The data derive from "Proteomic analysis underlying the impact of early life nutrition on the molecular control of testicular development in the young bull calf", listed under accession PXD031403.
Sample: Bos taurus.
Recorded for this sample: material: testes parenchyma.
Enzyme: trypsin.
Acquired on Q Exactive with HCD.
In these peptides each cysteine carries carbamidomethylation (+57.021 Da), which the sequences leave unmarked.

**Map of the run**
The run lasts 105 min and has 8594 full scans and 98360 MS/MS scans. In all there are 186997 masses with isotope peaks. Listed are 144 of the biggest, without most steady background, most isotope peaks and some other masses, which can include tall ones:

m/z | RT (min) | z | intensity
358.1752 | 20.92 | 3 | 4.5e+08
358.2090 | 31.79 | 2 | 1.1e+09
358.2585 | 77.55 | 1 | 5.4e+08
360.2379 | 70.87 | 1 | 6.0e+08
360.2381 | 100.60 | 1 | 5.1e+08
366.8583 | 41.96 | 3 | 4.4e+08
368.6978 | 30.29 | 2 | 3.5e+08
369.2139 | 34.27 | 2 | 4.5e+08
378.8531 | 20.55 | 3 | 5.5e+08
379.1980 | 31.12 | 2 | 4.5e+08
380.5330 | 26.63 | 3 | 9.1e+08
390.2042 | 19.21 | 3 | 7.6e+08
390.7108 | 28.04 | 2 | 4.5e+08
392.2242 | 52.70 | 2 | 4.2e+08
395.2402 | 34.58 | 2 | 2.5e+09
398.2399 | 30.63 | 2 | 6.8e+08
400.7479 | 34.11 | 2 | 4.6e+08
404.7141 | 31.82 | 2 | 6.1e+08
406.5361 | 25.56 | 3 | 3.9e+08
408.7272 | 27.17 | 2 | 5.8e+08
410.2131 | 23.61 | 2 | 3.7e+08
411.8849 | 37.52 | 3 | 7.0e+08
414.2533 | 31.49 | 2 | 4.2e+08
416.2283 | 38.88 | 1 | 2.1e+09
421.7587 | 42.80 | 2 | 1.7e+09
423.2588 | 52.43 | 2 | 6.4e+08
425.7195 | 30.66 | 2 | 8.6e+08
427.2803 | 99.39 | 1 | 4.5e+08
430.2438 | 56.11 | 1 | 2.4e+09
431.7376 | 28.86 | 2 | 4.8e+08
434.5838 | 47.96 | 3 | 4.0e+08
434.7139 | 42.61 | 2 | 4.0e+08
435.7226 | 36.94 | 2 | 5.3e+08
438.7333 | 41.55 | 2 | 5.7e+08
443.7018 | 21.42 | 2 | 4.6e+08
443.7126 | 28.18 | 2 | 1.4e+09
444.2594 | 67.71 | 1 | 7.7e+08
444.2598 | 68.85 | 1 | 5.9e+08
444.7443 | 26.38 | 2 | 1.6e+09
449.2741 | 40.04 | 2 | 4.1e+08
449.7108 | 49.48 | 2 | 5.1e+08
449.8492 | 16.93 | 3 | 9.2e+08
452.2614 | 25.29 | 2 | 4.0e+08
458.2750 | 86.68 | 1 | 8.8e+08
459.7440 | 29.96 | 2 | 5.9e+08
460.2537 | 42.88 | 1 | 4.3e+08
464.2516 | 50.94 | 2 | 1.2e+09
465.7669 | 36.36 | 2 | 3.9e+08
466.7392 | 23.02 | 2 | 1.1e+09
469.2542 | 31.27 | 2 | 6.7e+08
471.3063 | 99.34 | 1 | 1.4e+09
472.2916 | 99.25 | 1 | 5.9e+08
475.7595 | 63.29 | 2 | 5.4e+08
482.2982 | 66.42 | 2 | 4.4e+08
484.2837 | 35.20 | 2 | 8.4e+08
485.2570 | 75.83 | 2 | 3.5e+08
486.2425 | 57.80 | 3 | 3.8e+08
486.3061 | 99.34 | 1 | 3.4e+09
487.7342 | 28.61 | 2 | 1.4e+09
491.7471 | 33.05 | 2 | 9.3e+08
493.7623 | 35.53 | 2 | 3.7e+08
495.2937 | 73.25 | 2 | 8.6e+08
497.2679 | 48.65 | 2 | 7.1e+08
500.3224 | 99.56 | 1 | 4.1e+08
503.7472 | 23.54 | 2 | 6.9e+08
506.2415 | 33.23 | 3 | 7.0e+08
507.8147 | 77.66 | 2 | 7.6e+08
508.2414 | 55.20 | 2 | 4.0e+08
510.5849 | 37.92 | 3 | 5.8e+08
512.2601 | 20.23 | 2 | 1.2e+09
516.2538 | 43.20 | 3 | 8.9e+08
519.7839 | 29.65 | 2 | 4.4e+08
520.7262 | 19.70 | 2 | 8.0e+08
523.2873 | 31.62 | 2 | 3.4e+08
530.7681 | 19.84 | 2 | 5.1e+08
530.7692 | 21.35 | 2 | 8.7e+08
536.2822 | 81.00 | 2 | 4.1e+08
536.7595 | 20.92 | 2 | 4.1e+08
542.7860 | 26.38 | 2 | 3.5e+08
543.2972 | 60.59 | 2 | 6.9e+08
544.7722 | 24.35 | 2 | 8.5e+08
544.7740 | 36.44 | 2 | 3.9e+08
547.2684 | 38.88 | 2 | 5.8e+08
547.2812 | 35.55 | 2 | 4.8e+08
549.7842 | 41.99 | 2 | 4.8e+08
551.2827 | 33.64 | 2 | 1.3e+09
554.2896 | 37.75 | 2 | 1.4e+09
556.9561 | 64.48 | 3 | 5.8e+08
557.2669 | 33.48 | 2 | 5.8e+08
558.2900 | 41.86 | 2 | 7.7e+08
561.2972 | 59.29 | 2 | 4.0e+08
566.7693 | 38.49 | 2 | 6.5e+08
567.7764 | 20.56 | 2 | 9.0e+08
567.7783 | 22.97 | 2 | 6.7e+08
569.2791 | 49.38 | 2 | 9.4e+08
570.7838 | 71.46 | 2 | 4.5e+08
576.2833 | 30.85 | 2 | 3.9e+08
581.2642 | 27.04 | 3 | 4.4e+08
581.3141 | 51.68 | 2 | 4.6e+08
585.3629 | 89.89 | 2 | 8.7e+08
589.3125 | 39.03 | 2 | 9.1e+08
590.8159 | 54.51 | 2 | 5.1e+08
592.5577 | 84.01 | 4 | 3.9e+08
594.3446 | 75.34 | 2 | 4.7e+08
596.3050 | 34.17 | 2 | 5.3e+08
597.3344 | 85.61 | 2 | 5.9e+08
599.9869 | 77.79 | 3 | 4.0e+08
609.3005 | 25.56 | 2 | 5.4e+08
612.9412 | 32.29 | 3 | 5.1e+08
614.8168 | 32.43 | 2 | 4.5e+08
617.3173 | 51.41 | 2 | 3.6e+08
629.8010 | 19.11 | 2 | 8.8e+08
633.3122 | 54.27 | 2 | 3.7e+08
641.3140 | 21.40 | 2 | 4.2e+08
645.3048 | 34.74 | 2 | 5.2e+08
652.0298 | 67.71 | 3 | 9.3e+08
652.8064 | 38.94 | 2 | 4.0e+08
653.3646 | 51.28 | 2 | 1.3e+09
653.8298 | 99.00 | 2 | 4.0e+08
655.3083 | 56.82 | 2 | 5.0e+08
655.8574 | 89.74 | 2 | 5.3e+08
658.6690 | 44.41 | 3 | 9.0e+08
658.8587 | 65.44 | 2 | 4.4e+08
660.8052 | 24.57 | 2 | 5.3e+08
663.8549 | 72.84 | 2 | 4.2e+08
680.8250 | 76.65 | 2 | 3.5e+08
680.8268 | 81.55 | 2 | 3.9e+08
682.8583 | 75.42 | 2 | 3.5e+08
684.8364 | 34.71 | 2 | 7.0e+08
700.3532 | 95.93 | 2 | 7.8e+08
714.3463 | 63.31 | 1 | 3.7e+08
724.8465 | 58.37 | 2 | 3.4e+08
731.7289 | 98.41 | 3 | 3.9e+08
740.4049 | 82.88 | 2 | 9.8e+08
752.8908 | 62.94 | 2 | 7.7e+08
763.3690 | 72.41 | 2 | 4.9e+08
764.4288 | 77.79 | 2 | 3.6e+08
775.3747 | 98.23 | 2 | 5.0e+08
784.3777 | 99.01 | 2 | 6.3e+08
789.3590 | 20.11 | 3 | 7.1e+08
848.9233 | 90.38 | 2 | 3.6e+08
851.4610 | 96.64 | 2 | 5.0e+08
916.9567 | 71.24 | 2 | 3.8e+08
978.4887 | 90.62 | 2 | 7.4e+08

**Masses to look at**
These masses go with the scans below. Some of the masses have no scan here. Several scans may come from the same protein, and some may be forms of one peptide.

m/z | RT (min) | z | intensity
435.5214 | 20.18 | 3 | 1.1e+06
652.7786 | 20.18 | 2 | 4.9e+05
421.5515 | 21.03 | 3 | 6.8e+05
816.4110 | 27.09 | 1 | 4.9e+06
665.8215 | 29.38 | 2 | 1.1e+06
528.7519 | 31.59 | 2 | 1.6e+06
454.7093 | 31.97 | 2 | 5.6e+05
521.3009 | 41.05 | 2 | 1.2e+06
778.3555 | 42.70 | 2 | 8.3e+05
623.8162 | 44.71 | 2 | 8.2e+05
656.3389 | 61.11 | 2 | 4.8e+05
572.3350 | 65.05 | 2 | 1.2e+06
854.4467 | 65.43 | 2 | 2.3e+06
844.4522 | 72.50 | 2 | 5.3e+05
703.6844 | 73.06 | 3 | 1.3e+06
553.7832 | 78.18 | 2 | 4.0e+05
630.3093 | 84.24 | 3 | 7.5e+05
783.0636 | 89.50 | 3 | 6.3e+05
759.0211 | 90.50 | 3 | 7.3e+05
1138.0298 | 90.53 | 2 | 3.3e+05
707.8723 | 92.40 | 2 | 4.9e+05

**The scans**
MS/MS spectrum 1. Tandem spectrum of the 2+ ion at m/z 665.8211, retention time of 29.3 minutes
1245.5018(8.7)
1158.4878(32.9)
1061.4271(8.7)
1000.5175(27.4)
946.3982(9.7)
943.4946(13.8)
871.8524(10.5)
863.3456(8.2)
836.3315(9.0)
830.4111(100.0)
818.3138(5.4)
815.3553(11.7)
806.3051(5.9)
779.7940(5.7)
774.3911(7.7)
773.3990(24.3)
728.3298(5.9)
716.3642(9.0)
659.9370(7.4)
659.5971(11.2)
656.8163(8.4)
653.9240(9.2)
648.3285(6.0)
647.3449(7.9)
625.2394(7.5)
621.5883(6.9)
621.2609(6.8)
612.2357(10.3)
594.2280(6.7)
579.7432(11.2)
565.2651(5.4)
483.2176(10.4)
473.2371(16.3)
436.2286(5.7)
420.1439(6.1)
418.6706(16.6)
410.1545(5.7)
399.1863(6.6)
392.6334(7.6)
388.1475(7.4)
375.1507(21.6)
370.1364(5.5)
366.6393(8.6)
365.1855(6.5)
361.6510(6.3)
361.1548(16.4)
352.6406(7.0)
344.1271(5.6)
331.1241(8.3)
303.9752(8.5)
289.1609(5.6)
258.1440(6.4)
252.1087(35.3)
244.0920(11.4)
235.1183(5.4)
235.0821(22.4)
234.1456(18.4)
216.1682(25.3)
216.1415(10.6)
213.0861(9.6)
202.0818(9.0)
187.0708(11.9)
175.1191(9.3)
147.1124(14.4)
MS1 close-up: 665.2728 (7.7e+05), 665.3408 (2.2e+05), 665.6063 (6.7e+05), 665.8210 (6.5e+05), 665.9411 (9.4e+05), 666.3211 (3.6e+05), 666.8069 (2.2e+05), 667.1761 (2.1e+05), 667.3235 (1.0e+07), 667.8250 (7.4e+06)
ID: SGGEGLGGGEQLNR (firm)
From: Mitochondrial outer membrane protein SLC25A46 (SLC25A46, A0AAA9SRY9)
Matched peaks: 175.1191 -> y1+, 202.0818 -> b3+, 244.0920 -> int. GGE, 289.1609 -> y2+, 331.1241 -> b4+, 370.1364 -> b5-H2O+, 388.1475 -> b5+, 483.2176 -> b6-H2O+, 656.8163 -> parent-H2O++, 716.3642 -> y6+, 830.4111 -> y8+, 943.4946 -> y9+, 1000.5175 -> y10+

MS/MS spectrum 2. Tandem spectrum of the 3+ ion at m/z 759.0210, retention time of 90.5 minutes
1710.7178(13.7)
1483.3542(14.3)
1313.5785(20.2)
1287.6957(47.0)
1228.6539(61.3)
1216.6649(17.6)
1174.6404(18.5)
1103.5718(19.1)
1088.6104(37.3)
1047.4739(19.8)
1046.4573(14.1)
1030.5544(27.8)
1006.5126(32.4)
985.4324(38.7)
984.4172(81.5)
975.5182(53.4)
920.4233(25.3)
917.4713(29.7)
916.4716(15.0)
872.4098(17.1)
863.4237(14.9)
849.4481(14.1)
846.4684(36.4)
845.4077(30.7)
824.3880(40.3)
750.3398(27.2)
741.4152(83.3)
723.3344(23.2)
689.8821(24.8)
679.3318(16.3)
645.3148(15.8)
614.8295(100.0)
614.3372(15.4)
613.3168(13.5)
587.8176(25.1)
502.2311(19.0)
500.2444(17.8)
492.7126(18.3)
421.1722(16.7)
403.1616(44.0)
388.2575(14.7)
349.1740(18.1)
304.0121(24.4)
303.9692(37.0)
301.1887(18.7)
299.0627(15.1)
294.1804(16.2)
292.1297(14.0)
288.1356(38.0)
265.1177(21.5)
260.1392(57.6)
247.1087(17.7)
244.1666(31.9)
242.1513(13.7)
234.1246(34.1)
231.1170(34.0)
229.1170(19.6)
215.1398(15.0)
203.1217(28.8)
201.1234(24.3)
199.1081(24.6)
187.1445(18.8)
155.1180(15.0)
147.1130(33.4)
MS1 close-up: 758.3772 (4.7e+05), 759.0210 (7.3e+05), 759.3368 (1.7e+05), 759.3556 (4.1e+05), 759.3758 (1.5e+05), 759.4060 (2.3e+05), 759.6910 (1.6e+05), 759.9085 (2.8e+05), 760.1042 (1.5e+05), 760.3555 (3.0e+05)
ID: EYQVETIVDTLCTNM[Oxidation]LSDK (firm)
From: Cullin-associated NEDD8-dissociated protein 1 (CAND1, A7MBJ5)
Matched peaks: 147.1130 -> y1+, 265.1177 -> a2+, 349.1740 -> y3+, 403.1616 -> b3-H2O+, 421.1722 -> b3+, 492.7126 -> y8++, 502.2311 -> b4-H2O+, 723.3344 -> y6+, 750.3398 -> b6+, 824.3880 -> y7+, 845.4077 -> b7-H2O+, 863.4237 -> b7+, 920.4233 -> y8-CH4SO+, 984.4172 -> y8+, 1313.5785 -> y11+

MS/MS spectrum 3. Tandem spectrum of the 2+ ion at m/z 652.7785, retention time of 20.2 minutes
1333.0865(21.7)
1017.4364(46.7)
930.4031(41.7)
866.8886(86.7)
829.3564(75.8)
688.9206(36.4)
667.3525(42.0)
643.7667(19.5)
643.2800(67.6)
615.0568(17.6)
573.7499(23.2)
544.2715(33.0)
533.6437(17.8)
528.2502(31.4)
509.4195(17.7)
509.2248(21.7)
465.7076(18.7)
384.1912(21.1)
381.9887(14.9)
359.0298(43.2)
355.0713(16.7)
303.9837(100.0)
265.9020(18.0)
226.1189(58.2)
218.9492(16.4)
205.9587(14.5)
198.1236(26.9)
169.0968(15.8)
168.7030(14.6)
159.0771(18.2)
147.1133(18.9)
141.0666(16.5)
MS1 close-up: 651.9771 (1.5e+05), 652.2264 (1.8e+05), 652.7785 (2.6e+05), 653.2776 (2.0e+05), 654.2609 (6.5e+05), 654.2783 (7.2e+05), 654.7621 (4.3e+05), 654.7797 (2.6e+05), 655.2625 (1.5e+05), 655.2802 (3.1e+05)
ID: ASESTWDSEHR (firm)
From: DENN domain containing 4C (DENND4C, F1N032)
Matched peaks: 141.0666 -> b2-H2O+, 159.0771 -> b2+, 465.7076 -> y7++, 509.2248 -> y8++, 528.2502 -> y4+, 573.7499 -> y9++, 643.2800 -> y5+, 643.7667 -> parent-H2O++, 829.3564 -> y6+, 930.4031 -> y7+, 1017.4364 -> y8+

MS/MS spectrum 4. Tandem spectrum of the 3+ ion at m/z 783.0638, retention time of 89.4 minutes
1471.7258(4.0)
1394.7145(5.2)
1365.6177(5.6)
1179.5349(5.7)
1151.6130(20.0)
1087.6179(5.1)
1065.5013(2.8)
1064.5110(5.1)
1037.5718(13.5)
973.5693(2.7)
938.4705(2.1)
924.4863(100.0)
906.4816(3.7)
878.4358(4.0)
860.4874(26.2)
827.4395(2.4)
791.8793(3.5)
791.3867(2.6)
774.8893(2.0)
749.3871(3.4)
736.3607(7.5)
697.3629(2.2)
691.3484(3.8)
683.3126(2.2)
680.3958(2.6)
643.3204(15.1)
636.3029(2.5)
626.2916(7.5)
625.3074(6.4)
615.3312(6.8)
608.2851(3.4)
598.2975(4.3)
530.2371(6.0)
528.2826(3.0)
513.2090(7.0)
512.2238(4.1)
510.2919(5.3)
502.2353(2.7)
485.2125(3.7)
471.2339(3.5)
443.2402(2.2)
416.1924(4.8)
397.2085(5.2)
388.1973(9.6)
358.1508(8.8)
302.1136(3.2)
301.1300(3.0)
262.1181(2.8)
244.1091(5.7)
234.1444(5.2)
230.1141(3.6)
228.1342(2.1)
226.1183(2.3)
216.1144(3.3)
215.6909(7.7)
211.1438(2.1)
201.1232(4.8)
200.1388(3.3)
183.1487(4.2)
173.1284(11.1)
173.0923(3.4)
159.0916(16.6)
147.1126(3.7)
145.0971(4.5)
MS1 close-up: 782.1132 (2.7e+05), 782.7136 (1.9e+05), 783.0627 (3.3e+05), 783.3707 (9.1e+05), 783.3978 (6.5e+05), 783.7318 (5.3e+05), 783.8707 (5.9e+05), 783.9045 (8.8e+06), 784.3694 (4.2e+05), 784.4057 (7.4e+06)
ID: FNPIYLQPQDFSSIHGINEK (good)
From: N-fatty-acyl-amino acid synthase/hydrolase PM20D1 (PM20D1, Q2T9M7)
Matched peaks: 147.1126 -> y1+, 244.1091 -> b2-H2O+, 262.1181 -> b2+, 697.3629 -> y6+, 736.3607 -> y13++, 791.3867 -> y14-H2O++, 791.8793 -> y14-NH3++, 938.4705 -> y16++, 1471.7258 -> y13+

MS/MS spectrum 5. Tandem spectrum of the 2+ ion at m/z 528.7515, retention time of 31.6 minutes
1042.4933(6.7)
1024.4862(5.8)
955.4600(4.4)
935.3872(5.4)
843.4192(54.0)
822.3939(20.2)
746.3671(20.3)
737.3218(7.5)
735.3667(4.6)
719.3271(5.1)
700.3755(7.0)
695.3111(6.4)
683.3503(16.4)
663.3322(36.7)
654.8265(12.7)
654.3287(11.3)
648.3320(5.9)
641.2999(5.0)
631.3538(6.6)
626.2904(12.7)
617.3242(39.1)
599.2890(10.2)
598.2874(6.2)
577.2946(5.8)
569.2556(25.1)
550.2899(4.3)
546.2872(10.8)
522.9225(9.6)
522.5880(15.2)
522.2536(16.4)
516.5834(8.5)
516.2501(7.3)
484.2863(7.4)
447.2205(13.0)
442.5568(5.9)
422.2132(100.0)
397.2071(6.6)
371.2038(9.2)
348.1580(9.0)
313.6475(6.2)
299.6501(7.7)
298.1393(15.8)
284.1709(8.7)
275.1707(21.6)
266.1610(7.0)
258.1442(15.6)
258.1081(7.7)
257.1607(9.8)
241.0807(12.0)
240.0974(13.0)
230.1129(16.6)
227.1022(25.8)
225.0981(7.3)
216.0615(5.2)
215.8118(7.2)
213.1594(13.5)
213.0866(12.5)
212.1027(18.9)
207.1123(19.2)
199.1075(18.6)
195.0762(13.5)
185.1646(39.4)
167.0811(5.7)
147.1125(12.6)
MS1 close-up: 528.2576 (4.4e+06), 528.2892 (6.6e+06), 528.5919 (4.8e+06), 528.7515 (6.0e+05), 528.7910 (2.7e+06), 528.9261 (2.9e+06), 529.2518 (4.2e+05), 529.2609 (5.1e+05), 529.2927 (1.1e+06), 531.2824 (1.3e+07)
ID: SFSSASDLSR (good)
From: Mitochondrial outer membrane protein SLC25A46 (SLC25A46, A0AAA9SRY9)
Matched peaks: 207.1123 -> a2+, 577.2946 -> y5+, 648.3320 -> y6+, 735.3667 -> y7+, 822.3939 -> y8+
Further peaks fit a co-eluting peptide: LVPEAVGDQK (2+, m/z 528.29): 147.1125 -> y1+, 213.1594 -> b2+, 275.1707 -> y2+, 447.2205 -> y4+, 546.2872 -> y5+, 617.3242 -> y6+, 746.3671 -> y7+, 843.4192 -> y8+

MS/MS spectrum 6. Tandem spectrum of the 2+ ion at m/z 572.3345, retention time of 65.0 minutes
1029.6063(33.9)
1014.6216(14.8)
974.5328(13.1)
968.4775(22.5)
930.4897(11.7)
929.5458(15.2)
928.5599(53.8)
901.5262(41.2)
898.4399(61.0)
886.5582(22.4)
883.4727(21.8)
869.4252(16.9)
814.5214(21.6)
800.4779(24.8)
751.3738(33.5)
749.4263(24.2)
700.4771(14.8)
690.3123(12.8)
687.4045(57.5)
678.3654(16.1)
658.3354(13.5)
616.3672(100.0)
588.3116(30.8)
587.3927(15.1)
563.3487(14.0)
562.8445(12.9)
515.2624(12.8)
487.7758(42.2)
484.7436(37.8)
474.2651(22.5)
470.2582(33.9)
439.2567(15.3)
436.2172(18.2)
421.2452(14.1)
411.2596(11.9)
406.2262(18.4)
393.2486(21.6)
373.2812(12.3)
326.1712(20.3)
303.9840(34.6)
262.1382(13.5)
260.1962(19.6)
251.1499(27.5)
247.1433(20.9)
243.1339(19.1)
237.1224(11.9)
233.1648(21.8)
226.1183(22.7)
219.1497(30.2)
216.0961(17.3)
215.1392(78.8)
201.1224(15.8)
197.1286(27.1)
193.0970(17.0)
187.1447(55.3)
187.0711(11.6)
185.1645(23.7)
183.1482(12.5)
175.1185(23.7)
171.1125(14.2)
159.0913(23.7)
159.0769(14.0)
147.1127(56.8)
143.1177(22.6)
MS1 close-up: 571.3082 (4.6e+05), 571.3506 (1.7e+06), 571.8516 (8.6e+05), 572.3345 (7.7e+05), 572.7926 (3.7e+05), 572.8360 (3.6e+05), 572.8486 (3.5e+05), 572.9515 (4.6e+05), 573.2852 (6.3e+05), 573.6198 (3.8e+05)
ID: ELTLAPITGTK (firm)
From: WIZ zinc finger (WIZ, F1MLJ0)
Matched peaks: 147.1127 -> y1+, 215.1392 -> a2+, 243.1339 -> b2+, 326.1712 -> b3-H2O+, 406.2262 -> y4+, 439.2567 -> b4-H2O+, 470.2582 -> int. PITGT, 616.3672 -> y6+, 687.4045 -> y7+, 800.4779 -> y8+, 901.5262 -> y9+, 1014.6216 -> y10+

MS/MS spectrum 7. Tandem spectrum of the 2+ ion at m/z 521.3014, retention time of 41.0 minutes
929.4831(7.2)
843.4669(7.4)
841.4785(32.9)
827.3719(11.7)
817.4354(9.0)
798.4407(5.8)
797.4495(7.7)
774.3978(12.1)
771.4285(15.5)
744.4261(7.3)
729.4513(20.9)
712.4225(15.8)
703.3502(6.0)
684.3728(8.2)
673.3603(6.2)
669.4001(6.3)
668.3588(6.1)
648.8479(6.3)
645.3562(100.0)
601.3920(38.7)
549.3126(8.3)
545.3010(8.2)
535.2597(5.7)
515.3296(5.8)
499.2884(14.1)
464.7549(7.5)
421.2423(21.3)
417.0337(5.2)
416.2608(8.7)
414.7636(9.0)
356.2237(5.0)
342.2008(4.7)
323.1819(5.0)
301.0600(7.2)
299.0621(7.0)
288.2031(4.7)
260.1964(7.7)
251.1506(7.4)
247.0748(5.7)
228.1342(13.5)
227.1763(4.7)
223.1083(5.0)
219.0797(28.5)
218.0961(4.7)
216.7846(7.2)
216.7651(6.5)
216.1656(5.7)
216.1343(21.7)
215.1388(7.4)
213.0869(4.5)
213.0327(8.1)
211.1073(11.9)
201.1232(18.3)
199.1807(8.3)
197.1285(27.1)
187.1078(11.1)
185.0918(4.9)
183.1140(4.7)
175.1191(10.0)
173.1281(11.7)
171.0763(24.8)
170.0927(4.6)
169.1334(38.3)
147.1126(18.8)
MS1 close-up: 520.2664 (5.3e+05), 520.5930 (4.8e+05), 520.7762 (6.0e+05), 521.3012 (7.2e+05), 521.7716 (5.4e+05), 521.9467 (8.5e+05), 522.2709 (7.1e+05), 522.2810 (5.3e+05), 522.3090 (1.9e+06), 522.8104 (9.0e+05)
ID: ISPVPNSLSK (firm)
From: DENN domain containing 4C (DENND4C, F1N032)
Matched peaks: 147.1126 -> y1+, 173.1281 -> a2+, 183.1140 -> b2-H2O+, 201.1232 -> b2+, 216.1343 -> y2-H2O+, 323.1819 -> y6++, 421.2423 -> y8++, 464.7549 -> y9++, 645.3562 -> y6+, 744.4261 -> y7+, 841.4785 -> y8+

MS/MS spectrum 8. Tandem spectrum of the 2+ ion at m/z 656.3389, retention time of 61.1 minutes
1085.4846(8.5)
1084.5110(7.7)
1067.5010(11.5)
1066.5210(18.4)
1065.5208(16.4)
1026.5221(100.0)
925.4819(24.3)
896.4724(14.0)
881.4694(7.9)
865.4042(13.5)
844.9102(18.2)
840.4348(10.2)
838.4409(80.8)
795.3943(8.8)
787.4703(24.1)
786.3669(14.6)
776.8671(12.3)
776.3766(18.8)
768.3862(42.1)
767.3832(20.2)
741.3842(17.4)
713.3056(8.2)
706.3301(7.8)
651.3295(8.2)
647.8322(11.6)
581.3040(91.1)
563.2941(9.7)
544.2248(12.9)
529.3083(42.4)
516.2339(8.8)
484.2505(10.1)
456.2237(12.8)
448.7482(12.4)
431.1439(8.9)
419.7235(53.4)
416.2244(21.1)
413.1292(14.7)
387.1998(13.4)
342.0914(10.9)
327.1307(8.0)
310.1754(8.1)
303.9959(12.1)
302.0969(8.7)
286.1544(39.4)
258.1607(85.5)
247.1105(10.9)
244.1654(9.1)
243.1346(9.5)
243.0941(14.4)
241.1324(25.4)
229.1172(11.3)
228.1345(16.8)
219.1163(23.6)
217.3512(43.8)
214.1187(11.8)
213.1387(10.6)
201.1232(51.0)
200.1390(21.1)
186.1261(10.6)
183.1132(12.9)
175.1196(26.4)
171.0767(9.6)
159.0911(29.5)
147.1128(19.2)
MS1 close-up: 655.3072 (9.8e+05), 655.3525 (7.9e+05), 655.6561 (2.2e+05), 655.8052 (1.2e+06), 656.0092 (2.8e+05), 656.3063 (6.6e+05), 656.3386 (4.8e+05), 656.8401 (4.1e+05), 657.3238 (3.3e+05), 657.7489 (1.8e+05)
ID: WVTSPPDIPGSR (firm)
From: Mitochondrial outer membrane protein SLC25A46 (SLC25A46, A0AAA9SRY9)
Matched peaks: 159.0911 -> immonium W, 175.1196 -> y1+, 183.1132 -> int. VT-H2O, 201.1232 -> int. VT, 229.1172 -> int. DI, 258.1607 -> a2+, 286.1544 -> b2+, 387.1998 -> b3+, 416.2244 -> y4+, 419.7235 -> y8++, 456.2237 -> b4-H2O+, 529.3083 -> y5+, 563.2941 -> y11++, 647.8322 -> parent-NH3++, 741.3842 -> y7+, 838.4409 -> y8+, 925.4819 -> y9+, 1026.5221 -> y10+
Further peaks fit a co-eluting peptide: EDDALWPPPDR (2+, m/z 655.81): 484.2505 -> y4+, 544.2248 -> b5+, 581.3040 -> y5+, 767.3832 -> y6+

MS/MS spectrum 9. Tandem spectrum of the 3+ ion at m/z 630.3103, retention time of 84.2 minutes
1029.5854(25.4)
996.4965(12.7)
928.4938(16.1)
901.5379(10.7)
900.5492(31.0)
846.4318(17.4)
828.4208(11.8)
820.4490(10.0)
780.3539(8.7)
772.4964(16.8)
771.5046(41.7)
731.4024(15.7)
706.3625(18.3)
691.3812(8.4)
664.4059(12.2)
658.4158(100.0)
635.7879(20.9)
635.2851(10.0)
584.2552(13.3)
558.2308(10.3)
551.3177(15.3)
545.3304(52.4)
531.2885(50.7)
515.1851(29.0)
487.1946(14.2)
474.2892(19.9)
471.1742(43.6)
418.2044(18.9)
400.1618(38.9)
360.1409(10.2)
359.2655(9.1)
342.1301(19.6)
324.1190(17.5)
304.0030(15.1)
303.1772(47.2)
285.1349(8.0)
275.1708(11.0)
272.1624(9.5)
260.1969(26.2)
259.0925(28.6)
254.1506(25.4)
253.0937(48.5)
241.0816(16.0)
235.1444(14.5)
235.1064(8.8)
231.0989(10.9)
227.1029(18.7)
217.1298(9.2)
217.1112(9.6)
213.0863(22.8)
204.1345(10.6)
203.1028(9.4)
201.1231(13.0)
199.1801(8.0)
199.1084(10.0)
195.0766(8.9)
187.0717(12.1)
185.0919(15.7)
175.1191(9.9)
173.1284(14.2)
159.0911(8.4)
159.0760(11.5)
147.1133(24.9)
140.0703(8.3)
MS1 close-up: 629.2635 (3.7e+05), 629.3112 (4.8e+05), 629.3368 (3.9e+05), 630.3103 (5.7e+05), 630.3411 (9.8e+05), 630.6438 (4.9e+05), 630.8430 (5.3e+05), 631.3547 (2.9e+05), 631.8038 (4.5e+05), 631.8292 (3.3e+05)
ID: ASLLADEEDVDTVLDQR (firm)
From: Nuclear pore complex protein Nup98-Nup96 (NUP98, E1BCV4)
Matched peaks: 159.0760 -> b2+, 175.1191 -> y1+, 254.1506 -> b3-H2O+, 272.1624 -> b3+, 303.1772 -> y2+, 418.2044 -> y3+, 531.2885 -> y4+, 731.4024 -> y6+, 828.4208 -> y7-H2O+, 846.4318 -> y7+

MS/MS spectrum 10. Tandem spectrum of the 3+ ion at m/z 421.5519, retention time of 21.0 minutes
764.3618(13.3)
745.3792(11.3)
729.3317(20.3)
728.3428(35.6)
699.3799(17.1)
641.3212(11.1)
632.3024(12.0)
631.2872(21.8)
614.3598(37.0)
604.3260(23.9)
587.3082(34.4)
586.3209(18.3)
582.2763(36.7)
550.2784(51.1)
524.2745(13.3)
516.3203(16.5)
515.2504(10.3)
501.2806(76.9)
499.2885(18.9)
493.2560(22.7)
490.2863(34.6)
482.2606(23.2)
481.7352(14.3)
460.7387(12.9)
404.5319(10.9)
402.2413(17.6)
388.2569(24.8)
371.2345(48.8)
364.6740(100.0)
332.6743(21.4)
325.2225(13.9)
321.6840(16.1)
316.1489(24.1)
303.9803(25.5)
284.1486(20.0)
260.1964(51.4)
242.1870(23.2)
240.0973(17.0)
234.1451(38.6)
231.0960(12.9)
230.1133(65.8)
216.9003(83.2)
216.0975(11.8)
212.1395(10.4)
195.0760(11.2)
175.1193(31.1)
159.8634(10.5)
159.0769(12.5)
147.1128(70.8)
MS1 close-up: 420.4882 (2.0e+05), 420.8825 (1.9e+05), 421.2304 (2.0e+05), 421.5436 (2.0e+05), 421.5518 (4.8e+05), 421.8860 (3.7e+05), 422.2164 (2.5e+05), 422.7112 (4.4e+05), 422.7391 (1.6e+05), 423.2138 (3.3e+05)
ID: KLEQCNTELK (firm)
From: Structural maintenance of chromosomes protein 3 (SMC3, O97594)
Matched peaks: 147.1128 -> y1+, 242.1870 -> b2+, 260.1964 -> y2+, 371.2345 -> b3+, 482.2606 -> b4-NH3+, 490.2863 -> y4+, 499.2885 -> b4+, 586.3209 -> y5-H2O+, 587.3082 -> y5-NH3+, 604.3260 -> y5+, 764.3618 -> y6+

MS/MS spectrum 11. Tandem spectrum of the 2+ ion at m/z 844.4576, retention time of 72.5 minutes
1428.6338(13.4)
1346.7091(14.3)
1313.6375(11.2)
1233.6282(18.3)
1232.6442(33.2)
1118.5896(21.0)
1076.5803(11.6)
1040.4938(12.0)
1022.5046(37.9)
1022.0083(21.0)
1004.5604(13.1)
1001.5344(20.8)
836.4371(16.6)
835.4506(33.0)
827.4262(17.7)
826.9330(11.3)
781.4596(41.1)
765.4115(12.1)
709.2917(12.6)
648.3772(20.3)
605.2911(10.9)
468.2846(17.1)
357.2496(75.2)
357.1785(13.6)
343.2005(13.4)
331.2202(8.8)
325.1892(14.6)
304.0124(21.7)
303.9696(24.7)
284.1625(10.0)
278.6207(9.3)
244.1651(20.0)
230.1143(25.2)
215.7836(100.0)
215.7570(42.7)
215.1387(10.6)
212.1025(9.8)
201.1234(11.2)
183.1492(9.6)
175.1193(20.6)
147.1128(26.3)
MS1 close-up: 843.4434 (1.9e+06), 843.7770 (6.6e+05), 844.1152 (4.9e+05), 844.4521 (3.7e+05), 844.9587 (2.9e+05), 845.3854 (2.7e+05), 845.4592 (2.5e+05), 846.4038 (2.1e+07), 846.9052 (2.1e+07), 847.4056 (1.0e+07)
ID: QTLLNNDQLYQPLK (firm)
From: T-cell surface glycoprotein CD3 gamma chain (CD3G, Q28074)
Matched peaks: 147.1128 -> y1+, 212.1025 -> b2-H2O+, 230.1143 -> b2+, 325.1892 -> b3-H2O+, 343.2005 -> b3+, 357.1785 -> int. DQL, 357.2496 -> y3+, 468.2846 -> y4-NH3+, 648.3772 -> y5+, 835.4506 -> parent-H2O++, 1004.5604 -> y8+, 1118.5896 -> y9+, 1232.6442 -> y10+, 1313.6375 -> b11-H2O+

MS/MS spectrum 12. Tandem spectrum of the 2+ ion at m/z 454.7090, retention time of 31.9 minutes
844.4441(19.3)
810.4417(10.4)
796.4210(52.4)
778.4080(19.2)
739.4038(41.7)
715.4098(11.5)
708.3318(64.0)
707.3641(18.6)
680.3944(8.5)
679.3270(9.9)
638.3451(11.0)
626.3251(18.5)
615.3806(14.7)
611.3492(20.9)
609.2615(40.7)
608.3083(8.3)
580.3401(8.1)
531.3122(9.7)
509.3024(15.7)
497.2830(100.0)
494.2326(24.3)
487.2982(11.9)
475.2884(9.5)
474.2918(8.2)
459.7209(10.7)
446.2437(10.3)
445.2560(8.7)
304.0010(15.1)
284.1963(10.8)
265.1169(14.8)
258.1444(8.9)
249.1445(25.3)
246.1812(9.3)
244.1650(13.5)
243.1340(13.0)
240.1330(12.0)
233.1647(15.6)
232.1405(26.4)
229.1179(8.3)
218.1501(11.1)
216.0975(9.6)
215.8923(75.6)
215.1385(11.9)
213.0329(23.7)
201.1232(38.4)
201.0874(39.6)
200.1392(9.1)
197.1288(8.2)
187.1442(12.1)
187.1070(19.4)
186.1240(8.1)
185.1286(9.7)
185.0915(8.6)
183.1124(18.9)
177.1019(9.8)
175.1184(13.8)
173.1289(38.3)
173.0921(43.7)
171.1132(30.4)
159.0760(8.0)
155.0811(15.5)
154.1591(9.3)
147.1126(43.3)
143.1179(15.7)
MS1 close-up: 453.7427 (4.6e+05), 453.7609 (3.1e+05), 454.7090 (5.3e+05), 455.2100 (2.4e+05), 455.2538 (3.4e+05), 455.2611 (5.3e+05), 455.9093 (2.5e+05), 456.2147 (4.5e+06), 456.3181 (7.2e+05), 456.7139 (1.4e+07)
ID: AEVDFDGR (firm)
From: Proton-coupled zinc antiporter SLC30A9, mitochondrial (SLC30A9, F1MDV2)
Matched peaks: 173.0921 -> a2+, 175.1184 -> y1+, 201.0874 -> b2+, 232.1405 -> y2+, 494.2326 -> y4+, 609.2615 -> y5+, 708.3318 -> y6+
Further peaks fit a co-eluting peptide: VAIEPGAPR (2+, m/z 455.26): 171.1132 -> b2+, 284.1963 -> b3+, 497.2830 -> y5+, 626.3251 -> y6+, 739.4038 -> y7+, 810.4417 -> y8+

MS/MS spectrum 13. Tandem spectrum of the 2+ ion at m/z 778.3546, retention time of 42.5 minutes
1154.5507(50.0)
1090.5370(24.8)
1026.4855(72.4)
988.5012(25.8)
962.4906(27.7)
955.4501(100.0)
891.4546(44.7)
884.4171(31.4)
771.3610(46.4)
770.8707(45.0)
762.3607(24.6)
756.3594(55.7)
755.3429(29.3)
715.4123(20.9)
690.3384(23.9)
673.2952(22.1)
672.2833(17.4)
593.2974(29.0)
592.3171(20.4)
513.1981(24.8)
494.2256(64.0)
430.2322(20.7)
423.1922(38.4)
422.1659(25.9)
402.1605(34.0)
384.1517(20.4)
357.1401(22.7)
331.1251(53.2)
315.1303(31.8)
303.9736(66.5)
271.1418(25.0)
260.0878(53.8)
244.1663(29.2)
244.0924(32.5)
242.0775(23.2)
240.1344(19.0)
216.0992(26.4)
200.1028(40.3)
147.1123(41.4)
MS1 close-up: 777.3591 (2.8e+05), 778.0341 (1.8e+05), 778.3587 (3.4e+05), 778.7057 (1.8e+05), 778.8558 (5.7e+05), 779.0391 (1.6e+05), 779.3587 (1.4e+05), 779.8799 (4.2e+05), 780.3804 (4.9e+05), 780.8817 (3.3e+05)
ID: GSDAAQAAQYVAM[Oxidation]EK (firm)
From: KIAA1217 (KIAA1217, A0A3Q1N716)
Matched peaks: 147.1123 -> y1+, 200.1028 -> int. AQ, 242.0775 -> b3-H2O+, 260.0878 -> b3+, 271.1418 -> int. AAQ, 331.1251 -> b4+, 384.1517 -> b5-H2O+, 402.1605 -> b5+, 423.1922 -> y3+, 430.2322 -> y4-CH4SO+, 494.2256 -> y4+, 513.1981 -> b6-NH3+, 593.2974 -> y5+, 672.2833 -> b8+, 756.3594 -> y6+, 884.4171 -> y7+, 891.4546 -> y8-CH4SO+, 955.4501 -> y8+, 962.4906 -> y9-CH4SO+, 1026.4855 -> y9+, 1154.5507 -> y10+

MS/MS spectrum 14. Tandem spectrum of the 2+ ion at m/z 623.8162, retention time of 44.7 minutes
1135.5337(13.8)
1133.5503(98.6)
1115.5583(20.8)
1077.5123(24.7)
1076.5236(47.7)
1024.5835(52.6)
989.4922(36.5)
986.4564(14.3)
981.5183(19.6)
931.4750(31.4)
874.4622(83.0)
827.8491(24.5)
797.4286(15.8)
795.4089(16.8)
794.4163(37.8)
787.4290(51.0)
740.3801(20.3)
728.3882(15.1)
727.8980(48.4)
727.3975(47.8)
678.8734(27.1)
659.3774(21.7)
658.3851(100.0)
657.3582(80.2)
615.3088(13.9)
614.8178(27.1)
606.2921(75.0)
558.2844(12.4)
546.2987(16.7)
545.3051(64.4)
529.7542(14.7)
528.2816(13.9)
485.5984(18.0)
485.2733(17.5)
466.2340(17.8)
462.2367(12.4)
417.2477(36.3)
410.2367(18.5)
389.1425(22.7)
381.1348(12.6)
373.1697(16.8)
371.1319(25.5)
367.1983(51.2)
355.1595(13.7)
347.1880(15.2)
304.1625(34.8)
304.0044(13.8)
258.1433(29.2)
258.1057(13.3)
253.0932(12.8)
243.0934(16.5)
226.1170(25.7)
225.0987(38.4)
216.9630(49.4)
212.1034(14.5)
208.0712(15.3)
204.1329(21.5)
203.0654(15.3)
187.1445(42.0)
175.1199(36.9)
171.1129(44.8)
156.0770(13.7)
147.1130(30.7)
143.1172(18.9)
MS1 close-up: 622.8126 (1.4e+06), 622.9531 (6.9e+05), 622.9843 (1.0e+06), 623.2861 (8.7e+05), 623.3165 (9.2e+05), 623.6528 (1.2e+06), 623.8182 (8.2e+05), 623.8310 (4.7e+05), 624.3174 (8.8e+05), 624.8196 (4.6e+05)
ID: LGSDSELQIER (firm)
From: Peptidyl-prolyl cis-trans isomerase FKBP9 (FKBP9, Q2KJC8)
Matched peaks: 143.1172 -> a2+, 171.1129 -> b2+, 175.1199 -> y1+, 203.0654 -> int. SD, 258.1433 -> b3+, 304.1625 -> y2+, 355.1595 -> b4-H2O+, 373.1697 -> b4+, 417.2477 -> y3+, 528.2816 -> y4-NH3+, 529.7542 -> y9-H2O++, 545.3051 -> y4+, 614.8178 -> parent-H2O++, 615.3088 -> parent-NH3++, 658.3851 -> y5+, 787.4290 -> y6+, 874.4622 -> y7+, 989.4922 -> y8+, 1076.5236 -> y9+, 1133.5503 -> y10+

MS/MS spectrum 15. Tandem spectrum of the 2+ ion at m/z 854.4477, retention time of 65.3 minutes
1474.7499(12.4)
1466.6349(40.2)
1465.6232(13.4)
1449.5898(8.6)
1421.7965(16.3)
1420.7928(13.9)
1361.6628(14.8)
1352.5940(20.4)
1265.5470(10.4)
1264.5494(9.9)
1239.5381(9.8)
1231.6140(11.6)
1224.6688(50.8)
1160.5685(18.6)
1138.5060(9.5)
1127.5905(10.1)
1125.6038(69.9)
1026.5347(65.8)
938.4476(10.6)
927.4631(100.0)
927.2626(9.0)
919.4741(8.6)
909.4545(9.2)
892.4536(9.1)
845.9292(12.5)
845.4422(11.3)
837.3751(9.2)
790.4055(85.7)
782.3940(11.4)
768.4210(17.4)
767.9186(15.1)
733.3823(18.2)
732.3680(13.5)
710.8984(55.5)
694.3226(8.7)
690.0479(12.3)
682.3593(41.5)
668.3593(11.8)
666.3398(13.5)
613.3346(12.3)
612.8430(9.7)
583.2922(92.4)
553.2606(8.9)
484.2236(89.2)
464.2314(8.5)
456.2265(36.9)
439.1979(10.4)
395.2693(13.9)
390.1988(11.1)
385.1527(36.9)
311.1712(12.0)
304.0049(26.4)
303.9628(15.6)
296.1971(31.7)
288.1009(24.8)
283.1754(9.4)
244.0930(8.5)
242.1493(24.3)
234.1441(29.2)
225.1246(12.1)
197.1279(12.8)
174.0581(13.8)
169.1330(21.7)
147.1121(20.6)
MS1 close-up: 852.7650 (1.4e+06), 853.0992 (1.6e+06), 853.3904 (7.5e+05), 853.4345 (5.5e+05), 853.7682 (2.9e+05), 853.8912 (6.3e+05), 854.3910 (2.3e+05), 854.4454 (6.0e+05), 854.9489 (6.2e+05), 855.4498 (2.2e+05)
ID: [Acetyl]-MNPVVVVHGGGASNISK (firm)
From: Isoaspartyl peptidase/L-asparaginase (ASRGL1, Q32LE5)
Matched peaks: 147.1121 -> y1+, 169.1330 -> int. PV-CO, 174.0581 -> b1+, 197.1279 -> int. PV, 234.1441 -> y2+, 288.1009 -> b2+, 296.1971 -> int. PVV, 311.1712 -> int. NPV, 385.1527 -> b3+, 456.2265 -> a4+, 464.2314 -> y10++, 484.2236 -> b4+, 583.2922 -> b5+, 612.8430 -> y13++, 682.3593 -> b6+, 710.8984 -> y15++, 733.3823 -> y8+, 767.9186 -> y16++, 768.4210 -> y16++ isotope, 790.4055 -> y9+, 845.4422 -> parent-H2O++, 845.9292 -> parent-NH3++, 909.4545 -> y10-H2O+, 927.4631 -> y10+, 1026.5347 -> y11+, 1125.6038 -> y12+, 1224.6688 -> y13+, 1361.6628 -> b14+, 1420.7928 -> y15+, 1421.7965 -> y15+ isotope, 1474.7499 -> b15+

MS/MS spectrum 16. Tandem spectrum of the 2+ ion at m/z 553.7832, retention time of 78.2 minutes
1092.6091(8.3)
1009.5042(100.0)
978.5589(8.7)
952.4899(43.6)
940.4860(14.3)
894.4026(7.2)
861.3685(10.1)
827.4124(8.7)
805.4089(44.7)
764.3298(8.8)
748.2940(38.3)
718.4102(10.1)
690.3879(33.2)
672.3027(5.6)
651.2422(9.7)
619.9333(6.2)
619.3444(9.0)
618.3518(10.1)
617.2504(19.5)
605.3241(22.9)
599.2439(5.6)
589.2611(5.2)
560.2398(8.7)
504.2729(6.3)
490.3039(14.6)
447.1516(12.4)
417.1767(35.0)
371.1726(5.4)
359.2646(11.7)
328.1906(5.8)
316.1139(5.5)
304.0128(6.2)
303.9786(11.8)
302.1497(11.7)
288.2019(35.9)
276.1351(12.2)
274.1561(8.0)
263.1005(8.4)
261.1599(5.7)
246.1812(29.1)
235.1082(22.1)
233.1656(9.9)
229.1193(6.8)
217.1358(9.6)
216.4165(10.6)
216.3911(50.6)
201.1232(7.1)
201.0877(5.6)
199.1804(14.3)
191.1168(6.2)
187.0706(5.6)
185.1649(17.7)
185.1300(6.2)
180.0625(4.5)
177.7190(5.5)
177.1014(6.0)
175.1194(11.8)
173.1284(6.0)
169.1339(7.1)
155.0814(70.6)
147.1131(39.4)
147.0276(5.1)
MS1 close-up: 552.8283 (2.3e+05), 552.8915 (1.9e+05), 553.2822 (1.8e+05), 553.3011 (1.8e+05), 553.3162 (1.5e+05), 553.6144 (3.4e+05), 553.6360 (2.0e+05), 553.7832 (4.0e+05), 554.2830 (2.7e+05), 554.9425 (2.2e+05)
ID: PGFDAEMIVK (firm)
From: Peptidyl-prolyl cis-trans isomerase FKBP9 (FKBP9, Q2KJC8)
Matched peaks: 147.1131 -> y1+, 155.0814 -> b2+, 187.0706 -> int. DA, 201.0877 -> int. AE, 235.1082 -> int. FD-CO, 246.1812 -> y2+, 263.1005 -> int. FD, 274.1561 -> a3+, 302.1497 -> b3+, 316.1139 -> int. DAE, 359.2646 -> y3+, 417.1767 -> b4+, 447.1516 -> int. DAEM, 490.3039 -> y4+, 589.2611 -> a6+, 599.2439 -> b6-H2O+, 617.2504 -> b6+, 619.3444 -> y5+, 690.3879 -> y6+, 748.2940 -> b7+, 805.4089 -> y7+, 861.3685 -> b8+, 952.4899 -> y8+, 1009.5042 -> y9+

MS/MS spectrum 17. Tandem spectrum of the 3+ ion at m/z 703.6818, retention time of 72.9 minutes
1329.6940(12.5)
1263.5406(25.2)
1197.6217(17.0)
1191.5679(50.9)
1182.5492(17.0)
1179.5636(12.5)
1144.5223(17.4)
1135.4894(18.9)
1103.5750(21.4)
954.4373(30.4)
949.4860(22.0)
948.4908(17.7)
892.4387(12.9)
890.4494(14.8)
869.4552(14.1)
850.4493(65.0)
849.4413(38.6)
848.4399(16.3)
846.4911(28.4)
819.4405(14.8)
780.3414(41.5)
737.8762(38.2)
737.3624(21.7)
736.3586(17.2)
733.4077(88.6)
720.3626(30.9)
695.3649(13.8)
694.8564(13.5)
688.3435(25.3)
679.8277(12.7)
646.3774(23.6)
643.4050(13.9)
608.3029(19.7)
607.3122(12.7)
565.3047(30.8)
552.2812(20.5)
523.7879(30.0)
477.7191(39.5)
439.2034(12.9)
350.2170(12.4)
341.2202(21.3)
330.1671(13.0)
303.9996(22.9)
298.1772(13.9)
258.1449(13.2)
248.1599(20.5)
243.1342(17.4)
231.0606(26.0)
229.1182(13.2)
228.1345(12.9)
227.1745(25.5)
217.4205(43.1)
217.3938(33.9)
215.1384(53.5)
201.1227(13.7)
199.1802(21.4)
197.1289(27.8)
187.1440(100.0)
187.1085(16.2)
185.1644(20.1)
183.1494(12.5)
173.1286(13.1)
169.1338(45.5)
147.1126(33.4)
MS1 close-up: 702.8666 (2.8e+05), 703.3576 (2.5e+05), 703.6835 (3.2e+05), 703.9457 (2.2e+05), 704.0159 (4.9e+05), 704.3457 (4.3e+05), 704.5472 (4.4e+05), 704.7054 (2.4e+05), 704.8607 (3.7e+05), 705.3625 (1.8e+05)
ID: DDAEIHVPEEQISGDLITK (firm)
From: DENN domain containing 4C (DENND4C, F1N032)
Matched peaks: 147.1126 -> y1+, 231.0606 -> b2+, 248.1599 -> y2+, 258.1449 -> int. ISG, 350.2170 -> int. IHV, 439.2034 -> b8++, 608.3029 -> y11-NH3++, 646.3774 -> y6+, 733.4077 -> y7+, 780.3414 -> b7+, 846.4911 -> y8+, 1135.4894 -> b10+, 1263.5406 -> b11+, 1329.6940 -> y12+

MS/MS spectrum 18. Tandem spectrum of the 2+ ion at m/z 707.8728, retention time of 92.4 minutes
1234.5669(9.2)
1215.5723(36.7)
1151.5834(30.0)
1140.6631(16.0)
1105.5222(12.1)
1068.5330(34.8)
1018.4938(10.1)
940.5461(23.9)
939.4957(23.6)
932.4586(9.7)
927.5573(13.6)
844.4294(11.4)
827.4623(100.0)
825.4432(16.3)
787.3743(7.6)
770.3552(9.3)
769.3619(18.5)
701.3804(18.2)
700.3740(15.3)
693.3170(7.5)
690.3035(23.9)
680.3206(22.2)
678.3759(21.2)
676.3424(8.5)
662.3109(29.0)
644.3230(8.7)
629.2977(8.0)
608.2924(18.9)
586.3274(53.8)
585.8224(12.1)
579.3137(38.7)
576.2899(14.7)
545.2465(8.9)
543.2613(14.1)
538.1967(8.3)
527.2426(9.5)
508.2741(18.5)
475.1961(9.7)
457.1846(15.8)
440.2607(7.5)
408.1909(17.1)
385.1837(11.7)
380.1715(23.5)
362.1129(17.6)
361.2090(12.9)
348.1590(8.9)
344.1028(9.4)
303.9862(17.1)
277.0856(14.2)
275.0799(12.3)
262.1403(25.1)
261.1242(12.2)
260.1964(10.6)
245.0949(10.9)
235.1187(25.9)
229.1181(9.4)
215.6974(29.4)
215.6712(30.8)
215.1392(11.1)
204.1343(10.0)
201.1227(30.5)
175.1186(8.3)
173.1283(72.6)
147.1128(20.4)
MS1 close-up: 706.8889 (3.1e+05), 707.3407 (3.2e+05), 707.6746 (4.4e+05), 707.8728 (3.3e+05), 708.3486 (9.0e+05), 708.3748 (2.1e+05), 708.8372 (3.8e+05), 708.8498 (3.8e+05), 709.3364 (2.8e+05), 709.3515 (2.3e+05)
ID: CNSLLPLDDIVR (good)
From: Inositol 1,4,5-trisphosphate-gated calcium channel ITPR1 (ITPR1, Q9TU34) (or a close relative)
Matched peaks: 175.1186 -> y1+, 275.0799 -> b2+, 344.1028 -> b3-H2O+, 362.1129 -> b3+, 457.1846 -> b4-H2O+, 475.1961 -> b4+, 827.4623 -> y7+, 940.5461 -> y8+, 1140.6631 -> y10+
Further peaks fit a co-eluting peptide: TVM[Oxidation]ENFVAFVDK (2+, m/z 708.35): 147.1128 -> y1+, 201.1227 -> b2+, 262.1403 -> y2+, 348.1590 -> b3+, 361.2090 -> y3+, 508.2741 -> y4+, 579.3137 -> y5+, 939.4957 -> y8+, 1068.5330 -> y9+, 1215.5723 -> y10+

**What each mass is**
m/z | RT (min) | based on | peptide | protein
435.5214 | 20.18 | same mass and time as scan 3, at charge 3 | ASESTWDSEHR | DENND4C
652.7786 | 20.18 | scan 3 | ASESTWDSEHR | DENND4C
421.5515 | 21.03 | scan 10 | KLEQCNTELK | SMC3
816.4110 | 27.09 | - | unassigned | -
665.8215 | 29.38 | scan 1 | SGGEGLGGGEQLNR | SLC25A46
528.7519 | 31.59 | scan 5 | SFSSASDLSR | SLC25A46
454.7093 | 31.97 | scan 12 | AEVDFDGR | SLC30A9
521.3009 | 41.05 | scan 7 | ISPVPNSLSK | DENND4C
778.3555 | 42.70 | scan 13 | GSDAAQAAQYVAM[Oxidation]EK | KIAA1217 (A0A3Q1N716)
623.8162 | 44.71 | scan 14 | LGSDSELQIER | FKBP9
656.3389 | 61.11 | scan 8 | WVTSPPDIPGSR | SLC25A46
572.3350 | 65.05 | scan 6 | ELTLAPITGTK | WIZ
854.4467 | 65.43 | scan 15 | [Acetyl]-MNPVVVVHGGGASNISK | ASRGL1
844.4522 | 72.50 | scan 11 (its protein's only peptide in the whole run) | QTLLNNDQLYQPLK | CD3G (rests on one peptide)
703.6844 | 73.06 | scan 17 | DDAEIHVPEEQISGDLITK | DENND4C
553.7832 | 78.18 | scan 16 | PGFDAEMIVK | FKBP9
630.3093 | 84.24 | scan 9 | ASLLADEEDVDTVLDQR | NUP98
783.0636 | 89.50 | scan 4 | FNPIYLQPQDFSSIHGINEK | PM20D1
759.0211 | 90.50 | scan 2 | EYQVETIVDTLCTNM[Oxidation]LSDK | CAND1
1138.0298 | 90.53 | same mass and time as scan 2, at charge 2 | EYQVETIVDTLCTNM[Oxidation]LSDK | CAND1
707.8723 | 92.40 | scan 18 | CNSLLPLDDIVR | ITPR1 (or a close relative)

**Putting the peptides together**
- Scans 1, 5 and 8: 3 peptides of Mitochondrial outer membrane protein SLC25A46 (SLC25A46, A0AAA9SRY9). These scans cover residues 32-53 and 88-101 of its 485 residues.
- Scans 3, 7 and 17: 3 peptides of DENN domain containing 4C (DENND4C, F1N032). These scans cover residues 976-994, 1157-1167 and 1661-1670 of its 1949 residues.
- Scans 14 and 16: 2 peptides of Peptidyl-prolyl cis-trans isomerase FKBP9 (FKBP9, Q2KJC8). These scans cover residues 34-44 and 534-543 of its 574 residues.